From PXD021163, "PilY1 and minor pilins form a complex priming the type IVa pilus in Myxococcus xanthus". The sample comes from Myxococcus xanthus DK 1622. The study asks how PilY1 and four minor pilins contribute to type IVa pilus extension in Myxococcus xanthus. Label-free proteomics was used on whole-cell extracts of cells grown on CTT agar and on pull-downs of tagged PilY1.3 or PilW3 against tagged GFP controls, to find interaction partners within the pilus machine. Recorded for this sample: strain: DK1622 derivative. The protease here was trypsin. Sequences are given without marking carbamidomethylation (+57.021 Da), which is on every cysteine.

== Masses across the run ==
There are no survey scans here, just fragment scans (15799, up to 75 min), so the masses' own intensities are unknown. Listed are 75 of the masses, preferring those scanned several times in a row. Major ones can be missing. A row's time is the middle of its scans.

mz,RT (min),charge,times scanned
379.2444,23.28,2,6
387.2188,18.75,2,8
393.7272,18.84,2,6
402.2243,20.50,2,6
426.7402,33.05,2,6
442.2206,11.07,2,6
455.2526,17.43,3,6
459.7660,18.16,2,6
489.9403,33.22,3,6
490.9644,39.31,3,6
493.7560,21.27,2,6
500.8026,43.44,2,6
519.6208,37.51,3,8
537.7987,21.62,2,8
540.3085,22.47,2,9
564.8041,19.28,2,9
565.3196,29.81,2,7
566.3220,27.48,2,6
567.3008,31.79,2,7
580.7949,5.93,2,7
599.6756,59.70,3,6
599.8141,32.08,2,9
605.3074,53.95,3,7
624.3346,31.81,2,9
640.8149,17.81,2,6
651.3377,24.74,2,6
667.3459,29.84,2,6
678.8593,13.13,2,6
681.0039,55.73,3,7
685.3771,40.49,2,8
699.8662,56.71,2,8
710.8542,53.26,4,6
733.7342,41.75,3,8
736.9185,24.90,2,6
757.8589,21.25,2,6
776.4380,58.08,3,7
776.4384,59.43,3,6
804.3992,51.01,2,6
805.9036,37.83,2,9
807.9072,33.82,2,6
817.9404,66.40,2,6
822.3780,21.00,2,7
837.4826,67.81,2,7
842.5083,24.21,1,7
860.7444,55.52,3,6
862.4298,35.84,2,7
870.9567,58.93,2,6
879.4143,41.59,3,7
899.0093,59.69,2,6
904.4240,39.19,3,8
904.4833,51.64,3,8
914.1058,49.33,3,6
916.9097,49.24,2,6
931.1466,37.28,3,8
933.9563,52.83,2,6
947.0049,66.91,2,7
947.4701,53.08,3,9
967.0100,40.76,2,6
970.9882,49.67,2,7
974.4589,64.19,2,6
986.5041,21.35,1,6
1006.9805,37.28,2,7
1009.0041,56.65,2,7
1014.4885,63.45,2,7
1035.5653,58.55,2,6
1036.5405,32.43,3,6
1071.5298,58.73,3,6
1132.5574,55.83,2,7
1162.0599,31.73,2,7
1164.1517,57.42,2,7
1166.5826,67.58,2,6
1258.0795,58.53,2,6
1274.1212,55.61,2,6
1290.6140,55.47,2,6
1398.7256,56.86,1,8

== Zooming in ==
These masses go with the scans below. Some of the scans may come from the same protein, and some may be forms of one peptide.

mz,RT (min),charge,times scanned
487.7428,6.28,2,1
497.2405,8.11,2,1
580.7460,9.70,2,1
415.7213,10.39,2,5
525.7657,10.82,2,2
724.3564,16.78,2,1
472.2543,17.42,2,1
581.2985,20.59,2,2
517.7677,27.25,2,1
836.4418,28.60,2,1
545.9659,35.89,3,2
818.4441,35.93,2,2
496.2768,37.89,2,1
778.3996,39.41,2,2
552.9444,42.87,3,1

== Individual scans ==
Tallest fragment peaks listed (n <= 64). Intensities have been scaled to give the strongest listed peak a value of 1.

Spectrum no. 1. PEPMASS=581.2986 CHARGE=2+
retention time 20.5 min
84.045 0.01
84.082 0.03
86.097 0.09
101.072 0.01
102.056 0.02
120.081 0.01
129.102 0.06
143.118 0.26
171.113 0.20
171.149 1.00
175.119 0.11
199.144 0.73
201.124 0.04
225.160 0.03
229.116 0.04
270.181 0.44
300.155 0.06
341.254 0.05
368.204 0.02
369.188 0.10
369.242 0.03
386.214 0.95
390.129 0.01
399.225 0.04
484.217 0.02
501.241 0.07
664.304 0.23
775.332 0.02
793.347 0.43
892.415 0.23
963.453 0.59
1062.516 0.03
Rank 1: VVAVEYDPNR (almost certain, 99%)
Ion assignments:
- y1, 175.119
- y3, 386.214
- y4, 501.241
- y5, 664.304
- y6, 793.347
- y7, 892.415
- y8, 963.453
- y9, 1062.516
- b2, 199.144
- b3, 270.181
- y3-H2O, 368.204
- y3-NH3, 369.188
- y4-NH3, 484.217
- y6-H2O, 775.332
- a2, 171.149
- int VA-CO, 143.118
- int VA, 171.113
- int VE-CO, 201.124
- int VE, 229.116
- int AVE, 300.155
- int VAVE, 399.225
- immonium E-H2O, 84.045
- immonium E, 102.056

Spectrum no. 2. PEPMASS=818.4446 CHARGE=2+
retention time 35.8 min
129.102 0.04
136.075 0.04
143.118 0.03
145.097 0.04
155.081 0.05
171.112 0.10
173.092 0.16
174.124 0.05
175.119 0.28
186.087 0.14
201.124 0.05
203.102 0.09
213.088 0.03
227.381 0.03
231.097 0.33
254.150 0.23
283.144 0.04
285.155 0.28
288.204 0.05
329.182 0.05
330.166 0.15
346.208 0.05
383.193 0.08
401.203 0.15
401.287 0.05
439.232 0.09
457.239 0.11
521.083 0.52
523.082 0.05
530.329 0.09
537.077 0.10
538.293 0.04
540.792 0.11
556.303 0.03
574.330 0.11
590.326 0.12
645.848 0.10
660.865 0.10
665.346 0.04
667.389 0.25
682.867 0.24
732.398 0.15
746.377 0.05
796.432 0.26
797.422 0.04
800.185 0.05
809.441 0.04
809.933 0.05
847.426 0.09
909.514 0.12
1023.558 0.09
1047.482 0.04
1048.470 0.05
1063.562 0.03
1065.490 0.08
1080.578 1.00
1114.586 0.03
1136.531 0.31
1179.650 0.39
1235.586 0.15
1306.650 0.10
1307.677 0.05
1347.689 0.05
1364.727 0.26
Rank 1: ATVGQVGNIEHEIIR (almost certain, 99%)
Ion assignments:
- y1, 175.119
- y2, 288.204
- y3, 401.287
- y4, 530.329
- y5, 667.389
- y6, 796.432
- y7, 909.514
- y8, 1023.558
- y9, 1080.578
- y9++, 540.792
- y10, 1179.650
- y10++, 590.326
- y12, 1364.727
- y12++, 682.867
- y13++, 732.398
- b2, 173.092
- b4, 329.182
- b5, 457.239
- b6, 556.303
- y9-NH3, 1063.562
- y11-NH3++, 645.848
- y12-NH3, 1347.689
- b2-H2O, 155.081
- b3-H2O, 254.150
- b5-H2O, 439.232
- b6-H2O, 538.293
- a2, 145.097
- prec-H2O++, 809.441
- prec-NH3++, 809.933
- int GQ, 186.087
- int TV, 201.124
- int VGQ, 285.155

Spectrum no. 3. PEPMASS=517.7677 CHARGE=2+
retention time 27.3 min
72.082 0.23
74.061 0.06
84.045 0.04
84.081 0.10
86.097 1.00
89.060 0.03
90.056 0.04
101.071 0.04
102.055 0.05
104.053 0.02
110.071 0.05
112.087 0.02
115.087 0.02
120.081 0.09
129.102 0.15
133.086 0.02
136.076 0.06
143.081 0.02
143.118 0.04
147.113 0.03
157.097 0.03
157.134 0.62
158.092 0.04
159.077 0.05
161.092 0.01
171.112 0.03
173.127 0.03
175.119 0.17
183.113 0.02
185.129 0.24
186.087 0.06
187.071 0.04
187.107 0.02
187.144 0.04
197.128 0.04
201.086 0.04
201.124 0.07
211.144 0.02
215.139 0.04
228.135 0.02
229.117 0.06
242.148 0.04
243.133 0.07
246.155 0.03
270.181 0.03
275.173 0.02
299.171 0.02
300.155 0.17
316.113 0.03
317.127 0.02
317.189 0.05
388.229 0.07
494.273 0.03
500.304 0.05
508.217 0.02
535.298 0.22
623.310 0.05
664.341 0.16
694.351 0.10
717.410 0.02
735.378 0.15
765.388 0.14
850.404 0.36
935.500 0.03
Rank 1: ALDAEFAAAR (almost certain, 99%)
Ion assignments:
- y1, 175.119
- y2, 246.155
- y3, 317.189
- y4, 388.229
- y5, 535.298
- y6, 664.341
- y7, 735.378
- y8, 850.404
- b2, 185.129
- b3, 300.155
- y1-NH3, 158.092
- a2, 157.134
- int AA-CO, 115.087
- int AA, 143.081
- int DA-CO, 159.077
- int DA, 187.071
- int AE, 201.086
- int LD-CO, 201.124
- int LD, 229.117
- int DAE, 316.113
- immonium E-H2O, 84.045
- immonium L/I, 86.097
- immonium E, 102.055
- immonium R-NH3, 112.087
- immonium F, 120.081
Another precursor seems to contribute: VGIAAEVYGR [z=2] - b2 157.097, b3 270.181, y4 494.273, y5 623.310, y6 694.351, y7 765.388, y9 935.500

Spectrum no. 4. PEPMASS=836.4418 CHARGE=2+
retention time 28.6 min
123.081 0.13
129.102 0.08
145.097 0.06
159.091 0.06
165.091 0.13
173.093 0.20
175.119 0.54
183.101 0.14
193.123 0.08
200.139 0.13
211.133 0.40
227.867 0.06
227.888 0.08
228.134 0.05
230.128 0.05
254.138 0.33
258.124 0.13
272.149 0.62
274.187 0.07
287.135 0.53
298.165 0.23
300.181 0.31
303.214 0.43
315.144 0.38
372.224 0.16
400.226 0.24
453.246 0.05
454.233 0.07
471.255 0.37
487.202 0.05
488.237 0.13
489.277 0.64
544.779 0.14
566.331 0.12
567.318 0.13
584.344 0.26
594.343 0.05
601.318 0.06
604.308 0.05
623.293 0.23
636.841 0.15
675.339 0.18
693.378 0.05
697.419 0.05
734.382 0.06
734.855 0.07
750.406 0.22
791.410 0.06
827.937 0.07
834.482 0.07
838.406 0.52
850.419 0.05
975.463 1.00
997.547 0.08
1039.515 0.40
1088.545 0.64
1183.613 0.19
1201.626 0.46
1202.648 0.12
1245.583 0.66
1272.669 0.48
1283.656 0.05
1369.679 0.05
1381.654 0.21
Rank 1: TANIALLHYADGEKR (almost certain, 99%)
Ion assignments:
- y1, 175.119
- y2, 303.214
- y4, 489.277
- y5, 604.308
- y6, 675.339
- y7, 838.406
- y8, 975.463
- y8++, 488.237
- y9, 1088.545
- y9++, 544.779
- y10, 1201.626
- y10++, 601.318
- y11, 1272.669
- y11++, 636.841
- y12++, 693.378
- y13++, 750.406
- b2, 173.093
- b3, 287.135
- b4, 400.226
- b5, 471.255
- b6, 584.344
- b7, 697.419
- b8, 834.482
- b9, 997.547
- b11, 1183.613
- b13, 1369.679
- b5-H2O, 453.246
- b5-NH3, 454.233
- b6-H2O, 566.331
- b6-NH3, 567.318
- a2, 145.097
- a4, 372.224
- prec-NH3++, 827.937
- int NI-CO, 200.139
- int NI, 228.134

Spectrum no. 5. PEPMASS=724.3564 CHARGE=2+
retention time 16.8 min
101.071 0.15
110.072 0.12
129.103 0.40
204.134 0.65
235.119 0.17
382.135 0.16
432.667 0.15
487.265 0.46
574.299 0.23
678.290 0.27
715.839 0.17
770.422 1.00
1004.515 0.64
Rank 1: SGQGNPHPVSPWGK (highly likely, 90%)
Ion assignments:
- y2, 204.134
- y4, 487.265
- y5, 574.299
- y7, 770.422
- y9, 1004.515
- b7, 678.290
- y1-H2O, 129.103
- prec-NH3++, 715.839
- int PH, 235.119
- immonium Q, 101.071
- immonium H, 110.072

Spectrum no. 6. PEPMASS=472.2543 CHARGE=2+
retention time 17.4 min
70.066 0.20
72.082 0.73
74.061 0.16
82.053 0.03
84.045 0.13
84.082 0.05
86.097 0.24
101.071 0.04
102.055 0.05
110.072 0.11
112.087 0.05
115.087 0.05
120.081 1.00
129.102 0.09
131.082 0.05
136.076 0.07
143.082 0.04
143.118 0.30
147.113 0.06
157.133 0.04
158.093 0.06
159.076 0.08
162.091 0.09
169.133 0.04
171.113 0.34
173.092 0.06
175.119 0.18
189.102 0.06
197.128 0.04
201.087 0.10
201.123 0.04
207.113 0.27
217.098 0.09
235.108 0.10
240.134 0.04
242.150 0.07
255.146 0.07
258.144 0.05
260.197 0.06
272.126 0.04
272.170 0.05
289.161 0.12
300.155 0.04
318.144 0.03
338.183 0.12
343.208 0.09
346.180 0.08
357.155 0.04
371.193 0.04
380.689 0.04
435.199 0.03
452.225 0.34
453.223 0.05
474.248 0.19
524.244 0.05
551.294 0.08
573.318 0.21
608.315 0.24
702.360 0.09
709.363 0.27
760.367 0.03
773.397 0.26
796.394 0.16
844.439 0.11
Rank 1: VAAEVMAPR (almost certain, 99%)
Ion assignments:
- y1, 175.119
- y2, 272.170
- y3, 343.208
- y4, 474.248
- y5, 573.318
- y6, 702.360
- y7, 773.397
- y8, 844.439
- b2, 171.113
- b3, 242.150
- b4, 371.193
- y1-NH3, 158.093
- y2-NH3, 255.146
- a2, 143.118
- int AAE, 272.126
- int AEV, 300.155
- immonium P, 70.066
- immonium V, 72.082
- immonium E-H2O, 84.045
- immonium E, 102.055
- immonium R-NH3, 112.087
Another precursor seems to contribute: FSTGVYGGR [z=2] - b2 235.108, y3 289.161, y4 452.225, y5 551.294, y6 608.315, y7 709.363, y8 796.394

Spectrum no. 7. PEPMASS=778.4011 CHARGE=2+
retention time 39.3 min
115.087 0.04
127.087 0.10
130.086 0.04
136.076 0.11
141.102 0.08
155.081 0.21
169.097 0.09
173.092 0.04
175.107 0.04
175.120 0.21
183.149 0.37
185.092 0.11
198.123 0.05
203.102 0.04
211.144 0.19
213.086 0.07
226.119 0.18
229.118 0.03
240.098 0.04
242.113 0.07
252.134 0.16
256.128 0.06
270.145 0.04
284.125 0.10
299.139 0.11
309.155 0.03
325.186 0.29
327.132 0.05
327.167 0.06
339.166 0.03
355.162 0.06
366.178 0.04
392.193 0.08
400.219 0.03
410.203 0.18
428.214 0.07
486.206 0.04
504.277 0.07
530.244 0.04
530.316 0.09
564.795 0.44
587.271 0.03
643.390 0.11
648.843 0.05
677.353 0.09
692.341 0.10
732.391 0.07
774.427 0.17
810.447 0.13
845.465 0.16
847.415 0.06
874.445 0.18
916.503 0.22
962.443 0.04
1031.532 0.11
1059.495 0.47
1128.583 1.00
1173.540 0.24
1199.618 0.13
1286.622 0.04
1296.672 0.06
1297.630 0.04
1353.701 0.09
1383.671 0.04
Rank 1: TTGPAPDAAMLNQLR (almost certain, 99%)
Ion assignments:
- y1, 175.120
- y5, 643.390
- y6, 774.427
- y7, 845.465
- y8, 916.503
- y9, 1031.532
- y10, 1128.583
- y10++, 564.795
- y11, 1199.618
- y12, 1296.672
- y12++, 648.843
- y13, 1353.701
- y13++, 677.353
- b2, 203.102
- b5, 428.214
- b2-H2O, 185.092
- b3-H2O, 242.113
- b4-H2O, 339.166
- b5-H2O, 410.203
- a2, 175.107
- a5, 400.219
- int GP-CO, 127.087
- int PA-CO, 141.102
- int GP, 155.081
- int PA, 169.097
- int PD, 213.086
- int GPA, 226.119
- int TGP, 256.128
- int APD, 284.125
- int TGPA, 327.167
- int APDA, 355.162

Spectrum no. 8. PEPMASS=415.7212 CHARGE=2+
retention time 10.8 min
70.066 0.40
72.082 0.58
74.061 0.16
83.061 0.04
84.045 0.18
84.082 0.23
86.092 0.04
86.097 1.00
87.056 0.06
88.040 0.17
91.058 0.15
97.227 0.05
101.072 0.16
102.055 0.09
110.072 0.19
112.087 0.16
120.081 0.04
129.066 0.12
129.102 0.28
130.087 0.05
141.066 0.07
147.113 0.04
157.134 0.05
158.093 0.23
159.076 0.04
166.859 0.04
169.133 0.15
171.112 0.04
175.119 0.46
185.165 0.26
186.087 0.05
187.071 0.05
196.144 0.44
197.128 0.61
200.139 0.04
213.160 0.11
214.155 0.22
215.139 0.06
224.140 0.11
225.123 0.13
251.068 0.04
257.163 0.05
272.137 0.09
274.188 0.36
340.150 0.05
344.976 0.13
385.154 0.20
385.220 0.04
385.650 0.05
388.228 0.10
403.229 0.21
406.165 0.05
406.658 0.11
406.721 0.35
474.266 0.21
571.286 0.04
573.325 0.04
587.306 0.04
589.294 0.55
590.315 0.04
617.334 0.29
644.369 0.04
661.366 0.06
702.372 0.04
Rank 1: QIDAEVR (almost certain, 99%)
Ion assignments:
- y1, 175.119
- y2, 274.188
- y3, 403.229
- y4, 474.266
- y5, 589.294
- y6, 702.372
- y1-NH3, 158.093
- y2-NH3, 257.163
- y3-H2O, 385.220
- y5-H2O, 571.286
- b2-H2O, 224.140
- b2-NH3, 225.123
- b3-NH3, 340.150
- a1, 101.072
- a2, 214.155
- prec-H2O++, 406.721
- int DA-CO, 159.076
- int DA, 187.071
- immonium V, 72.082
- immonium E-H2O, 84.045
- immonium L/I, 86.097
- immonium D, 88.040
- immonium E, 102.055
- immonium R-NH3, 112.087

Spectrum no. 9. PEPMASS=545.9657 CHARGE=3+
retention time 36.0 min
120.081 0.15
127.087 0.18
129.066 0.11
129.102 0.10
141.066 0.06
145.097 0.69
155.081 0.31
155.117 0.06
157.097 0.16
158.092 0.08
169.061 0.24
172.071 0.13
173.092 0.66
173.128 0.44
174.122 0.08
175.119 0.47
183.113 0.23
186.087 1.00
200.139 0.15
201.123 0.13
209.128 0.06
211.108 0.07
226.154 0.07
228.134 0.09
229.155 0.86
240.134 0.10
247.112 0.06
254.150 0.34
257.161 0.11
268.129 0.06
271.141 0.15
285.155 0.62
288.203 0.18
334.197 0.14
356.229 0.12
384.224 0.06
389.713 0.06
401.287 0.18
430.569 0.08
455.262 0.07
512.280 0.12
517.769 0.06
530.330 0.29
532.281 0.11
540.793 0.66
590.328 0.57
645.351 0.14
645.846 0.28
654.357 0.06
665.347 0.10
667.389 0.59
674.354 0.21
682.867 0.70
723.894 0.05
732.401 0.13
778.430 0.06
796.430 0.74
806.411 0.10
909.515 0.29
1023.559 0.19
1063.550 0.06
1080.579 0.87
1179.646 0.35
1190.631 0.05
Same neutral mass as scan 2, in a different charge state and at about the same time. Shared peaks include that scan's y7, y8, y9, y9++, y10, y10++, y12++ and y13++.
Rank 1: ATVGQVGNIEHEIIR (almost certain, 99%)
Ion assignments:
- y1, 175.119
- y2, 288.203
- y3, 401.287
- y4, 530.330
- y5, 667.389
- y5++, 334.197
- y6, 796.430
- y7, 909.515
- y7++, 455.262
- y8, 1023.559
- y8++, 512.280
- y9, 1080.579
- y9++, 540.793
- y10, 1179.646
- y10++, 590.328
- y11++, 654.357
- y12++, 682.867
- y13++, 732.401
- b2, 173.092
- y1-NH3, 158.092
- y6-H2O++, 389.713
- y9-NH3, 1063.550
- y9-NH3++, 532.281
- y11-H2O++, 645.351
- y11-NH3++, 645.846
- y12-NH3++, 674.354
- y13-NH3++, 723.894
- b2-H2O, 155.081
- b3-H2O, 254.150
- a2, 145.097
- int VG-CO, 129.102
- int VG, 157.097
- int GN, 172.071
- int TV-CO, 173.128
- int TV-H2O, 183.113
- int GQ, 186.087
- int QV-CO, 200.139
- int TV, 201.123
- int QV, 228.134
- int VGN, 271.141
- int VGQ, 285.155
- int VGQV, 384.224

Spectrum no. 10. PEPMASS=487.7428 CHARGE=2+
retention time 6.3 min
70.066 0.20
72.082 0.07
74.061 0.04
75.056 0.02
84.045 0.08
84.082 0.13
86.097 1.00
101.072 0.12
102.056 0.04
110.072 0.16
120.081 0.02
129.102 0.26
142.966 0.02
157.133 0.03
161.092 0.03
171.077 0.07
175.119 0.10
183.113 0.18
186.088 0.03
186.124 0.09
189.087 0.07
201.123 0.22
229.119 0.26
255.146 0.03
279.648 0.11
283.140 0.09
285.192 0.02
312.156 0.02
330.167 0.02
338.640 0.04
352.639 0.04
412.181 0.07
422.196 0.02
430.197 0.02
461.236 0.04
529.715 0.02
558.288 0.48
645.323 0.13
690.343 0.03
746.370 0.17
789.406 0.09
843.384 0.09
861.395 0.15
Rank 1: LDTSPGQEK (almost certain, 99%)
Ion assignments:
- y4, 461.236
- y5, 558.288
- y5++, 279.648
- y6, 645.323
- y7, 746.370
- y8, 861.395
- b2, 229.119
- b3, 330.167
- y1-H2O, 129.102
- y8-H2O, 843.384
- y8-H2O++, 422.196
- b3-H2O, 312.156
- a2, 201.123
- int TS-CO, 161.092
- int TS-H2O, 171.077
- int GQ, 186.088
- int TS, 189.087
- int PGQ, 283.140
- int PGQE, 412.181
- immonium P, 70.066
- immonium T, 74.061
- immonium E-H2O, 84.045
- immonium K-NH3, 84.082
- immonium L/I, 86.097
- immonium Q, 101.072
- immonium E, 102.056

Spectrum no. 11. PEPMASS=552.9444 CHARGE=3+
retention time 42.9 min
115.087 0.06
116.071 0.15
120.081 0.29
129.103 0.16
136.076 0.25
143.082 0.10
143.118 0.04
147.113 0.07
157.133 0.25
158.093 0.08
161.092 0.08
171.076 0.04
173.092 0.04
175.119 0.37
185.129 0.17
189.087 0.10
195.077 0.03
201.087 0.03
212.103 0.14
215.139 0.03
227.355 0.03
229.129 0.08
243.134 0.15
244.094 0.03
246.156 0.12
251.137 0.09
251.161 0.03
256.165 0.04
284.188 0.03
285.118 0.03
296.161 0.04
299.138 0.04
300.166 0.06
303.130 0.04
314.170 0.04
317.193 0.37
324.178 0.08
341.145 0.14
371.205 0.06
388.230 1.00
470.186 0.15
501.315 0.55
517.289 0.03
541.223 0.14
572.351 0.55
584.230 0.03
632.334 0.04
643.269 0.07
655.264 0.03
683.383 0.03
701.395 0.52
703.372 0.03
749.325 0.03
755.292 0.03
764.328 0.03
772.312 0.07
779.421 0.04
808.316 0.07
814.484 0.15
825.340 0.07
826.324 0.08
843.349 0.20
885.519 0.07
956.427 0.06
Rank 1: STNPNEEALEALAAAR (almost certain, 99%)
Ion assignments:
- y1, 175.119
- y2, 246.156
- y3, 317.193
- y4, 388.230
- y5, 501.315
- y5++, 251.161
- y6, 572.351
- y7, 701.395
- y8, 814.484
- y9, 885.519
- b2, 189.087
- b3, 303.130
- b6, 643.269
- b7, 772.312
- b8, 843.349
- b9, 956.427
- y1-NH3, 158.093
- y2-NH3, 229.129
- y3-NH3, 300.166
- y4-NH3, 371.205
- y7-H2O, 683.383
- b2-H2O, 171.076
- b3-H2O, 285.118
- b7-NH3, 755.292
- b8-H2O, 825.340
- b8-NH3, 826.324
- a2, 161.092
- int AA-CO, 115.087
- int AA, 143.082
- int AL-CO, 157.133
- int EA-CO, 173.092
- int AL, 185.129
- int EA, 201.087
- int NP, 212.103
- int LE-CO, 215.139
- int LE, 243.134
- int NE, 244.094
- int ALA, 256.165
- int EAL-H2O, 296.161
- int EAL, 314.170
- int PNE, 341.145
- int PNEE, 470.186
- int PNEEA, 541.223

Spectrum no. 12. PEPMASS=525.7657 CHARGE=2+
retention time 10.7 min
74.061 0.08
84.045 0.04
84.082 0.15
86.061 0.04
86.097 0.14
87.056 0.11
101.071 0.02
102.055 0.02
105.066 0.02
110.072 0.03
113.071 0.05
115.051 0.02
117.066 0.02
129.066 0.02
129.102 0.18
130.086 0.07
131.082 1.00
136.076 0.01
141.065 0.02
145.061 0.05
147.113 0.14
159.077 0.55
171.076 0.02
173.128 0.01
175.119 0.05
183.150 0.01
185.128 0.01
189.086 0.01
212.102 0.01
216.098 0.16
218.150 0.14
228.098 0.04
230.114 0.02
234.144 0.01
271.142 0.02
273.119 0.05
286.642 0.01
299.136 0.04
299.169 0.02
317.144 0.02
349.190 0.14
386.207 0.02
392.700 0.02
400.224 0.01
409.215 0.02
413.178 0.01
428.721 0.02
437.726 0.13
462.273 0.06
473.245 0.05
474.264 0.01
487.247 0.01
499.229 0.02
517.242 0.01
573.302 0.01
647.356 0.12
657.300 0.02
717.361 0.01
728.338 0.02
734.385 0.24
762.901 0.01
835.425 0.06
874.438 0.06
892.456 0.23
Rank 1: SAGTSGQLMAK (almost certain, 99%)
Ion assignments:
- y1, 147.113
- y2, 218.150
- y3, 349.190
- y4, 462.273
- y6, 647.356
- y7, 734.385
- y9, 892.456
- b2, 159.077
- b3, 216.098
- b4, 317.144
- y1-H2O, 129.102
- y1-NH3, 130.086
- y5-NH3, 573.302
- y7-NH3, 717.361
- y8-H2O++, 409.215
- y9-H2O, 874.438
- y9-H2O++, 437.726
- y10-H2O++, 473.245
- b2-H2O, 141.065
- b4-H2O, 299.136
- a2, 131.082
- int SG-CO, 117.066
- int AG, 129.066
- int SG, 145.061
- int TS-H2O, 171.076
- int TS, 189.086
- int AGT-H2O, 212.102
- int AGT, 230.114
- int SGQ, 273.119
- int GQL, 299.169
- immonium T, 74.061
- immonium Q-NH3, 84.045
- immonium K-NH3, 84.082
- immonium L/I, 86.097
- immonium Q, 101.071

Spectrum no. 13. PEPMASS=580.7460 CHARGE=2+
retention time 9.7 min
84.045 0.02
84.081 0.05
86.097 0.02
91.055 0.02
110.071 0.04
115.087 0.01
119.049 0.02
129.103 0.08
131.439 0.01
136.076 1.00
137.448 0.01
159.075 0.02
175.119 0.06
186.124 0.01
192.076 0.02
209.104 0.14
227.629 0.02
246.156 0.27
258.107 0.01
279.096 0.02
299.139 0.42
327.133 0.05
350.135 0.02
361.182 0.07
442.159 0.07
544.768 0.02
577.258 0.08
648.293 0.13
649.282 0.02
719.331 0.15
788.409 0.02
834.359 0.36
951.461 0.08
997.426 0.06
Rank 1: YYDAATDDAR (almost certain, 99%)
Ion assignments:
- y1, 175.119
- y2, 246.156
- y3, 361.182
- y5, 577.258
- y6, 648.293
- y7, 719.331
- y8, 834.359
- y9, 997.426
- b2, 327.133
- b3, 442.159
- a2, 299.139
- int DAA, 258.107
- int YD, 279.096
- int YDA, 350.135
- immonium Y, 136.076

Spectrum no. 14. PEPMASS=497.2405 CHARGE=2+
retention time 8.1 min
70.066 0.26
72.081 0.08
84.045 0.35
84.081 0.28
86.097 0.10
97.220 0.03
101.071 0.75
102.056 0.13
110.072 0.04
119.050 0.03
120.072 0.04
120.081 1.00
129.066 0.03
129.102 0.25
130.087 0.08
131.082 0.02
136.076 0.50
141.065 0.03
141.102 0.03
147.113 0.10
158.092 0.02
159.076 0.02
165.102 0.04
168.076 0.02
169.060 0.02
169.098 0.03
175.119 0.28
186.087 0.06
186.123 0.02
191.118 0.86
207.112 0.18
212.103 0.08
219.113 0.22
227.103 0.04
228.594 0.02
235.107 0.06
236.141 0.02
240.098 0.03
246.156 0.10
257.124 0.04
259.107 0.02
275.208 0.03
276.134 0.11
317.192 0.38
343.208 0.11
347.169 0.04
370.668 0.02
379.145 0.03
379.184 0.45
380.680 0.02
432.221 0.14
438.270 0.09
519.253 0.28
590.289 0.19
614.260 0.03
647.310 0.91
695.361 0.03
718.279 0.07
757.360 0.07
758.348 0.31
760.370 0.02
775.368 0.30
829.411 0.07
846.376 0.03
Rank 1: AFQGASDAAR (almost certain, 99%)
Ion assignments:
- y1, 175.119
- y2, 246.156
- y3, 317.192
- y4, 432.221
- y5, 519.253
- y6, 590.289
- y7, 647.310
- y8, 775.368
- b2, 219.113
- b3, 347.169
- y1-NH3, 158.092
- y8-H2O, 757.360
- y8-NH3, 758.348
- y8-H2O++, 379.184
- a2, 191.118
- int GA, 129.066
- int AS-CO, 131.082
- int AS-H2O, 141.065
- int AS, 159.076
- int QG, 186.087
- int QGA, 257.124
- int FQ, 276.134
- immonium Q-NH3, 84.045
- immonium Q, 101.071
- immonium F, 120.081

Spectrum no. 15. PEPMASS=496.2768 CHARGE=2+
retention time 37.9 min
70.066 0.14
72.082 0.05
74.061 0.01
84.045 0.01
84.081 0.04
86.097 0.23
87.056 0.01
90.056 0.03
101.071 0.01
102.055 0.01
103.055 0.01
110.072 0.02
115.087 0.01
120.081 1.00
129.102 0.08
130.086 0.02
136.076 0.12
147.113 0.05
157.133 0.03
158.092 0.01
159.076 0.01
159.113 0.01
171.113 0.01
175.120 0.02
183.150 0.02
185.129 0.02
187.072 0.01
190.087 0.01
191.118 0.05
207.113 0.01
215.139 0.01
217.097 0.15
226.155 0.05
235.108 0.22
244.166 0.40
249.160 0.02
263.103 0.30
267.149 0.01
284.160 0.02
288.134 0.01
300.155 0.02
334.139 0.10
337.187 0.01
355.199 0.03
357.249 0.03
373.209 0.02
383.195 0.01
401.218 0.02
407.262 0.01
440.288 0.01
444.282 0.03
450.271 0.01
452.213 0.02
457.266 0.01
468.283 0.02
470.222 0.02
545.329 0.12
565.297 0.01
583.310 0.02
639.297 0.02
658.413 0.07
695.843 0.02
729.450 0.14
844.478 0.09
Rank 1: FDALTSLPK (highly likely, 90%)
Ion assignments:
- y1, 147.113
- y2, 244.166
- y3, 357.249
- y4, 444.282
- y5, 545.329
- y6, 658.413
- y7, 729.450
- y8, 844.478
- b2, 263.103
- b3, 334.139
- y1-H2O, 129.102
- y1-NH3, 130.086
- y2-H2O, 226.155
- a2, 235.108
- int AL-CO, 157.133
- int DA-CO, 159.076
- int AL, 185.129
- int DA, 187.072
- int LT, 215.139
- int DAL, 300.155
- int ALTS, 373.209
- immonium P, 70.066
- immonium T, 74.061
- immonium K-NH3, 84.081
- immonium L/I, 86.097
- immonium F, 120.081

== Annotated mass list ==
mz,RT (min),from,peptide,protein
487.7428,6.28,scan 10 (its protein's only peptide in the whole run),LDTSPGQEK,Periplasmic heavy metal sensor (Q1D1L1) (rests on one peptide)
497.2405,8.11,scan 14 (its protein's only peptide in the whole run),AFQGASDAAR,Lantibiotic biosynthesis protein dehydration domain-containing protein (Q1DEW0) (rests on one peptide)
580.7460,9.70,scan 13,YYDAATDDAR,glpD
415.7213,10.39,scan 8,QIDAEVR,ftsH
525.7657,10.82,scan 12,SAGTSGQLMAK,rplB
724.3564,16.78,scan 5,SGQGNPHPVSPWGK,rplB
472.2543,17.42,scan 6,VAAEVMAPR,glpD
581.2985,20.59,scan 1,VVAVEYDPNR,rplB
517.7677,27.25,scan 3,ALDAEFAAAR,glpD
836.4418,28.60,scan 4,TANIALLHYADGEKR,rplB
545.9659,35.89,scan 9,ATVGQVGNIEHEIIR,rplB
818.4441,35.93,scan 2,ATVGQVGNIEHEIIR,rplB
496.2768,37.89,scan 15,FDALTSLPK,-
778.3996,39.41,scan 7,TTGPAPDAAMLNQLR,ftsH
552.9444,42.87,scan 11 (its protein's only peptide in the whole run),STNPNEEALEALAAAR,DUF485 domain-containing protein (Q1D029) (rests on one peptide)

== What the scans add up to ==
- Scans 1, 2, 4, 5, 9 and 12: 5 peptides of Large ribosomal subunit protein uL2 (rplB, Q1D772). These scans cover residues 79-103, 158-168, 191-205 and 240-253 of its 281 residues.
- Scans 3, 6 and 13: 3 peptides of Glycerol-3-phosphate dehydrogenase (glpD, Q1CVY1). These scans cover residues 178-187, 434-443 and 527-535 of its 565 residues.
- Scans 7 and 8: 2 peptides of ATP-dependent zinc metalloprotease FtsH (ftsH, Q1D491). These scans cover residues 72-86 and 545-551 of its 638 residues.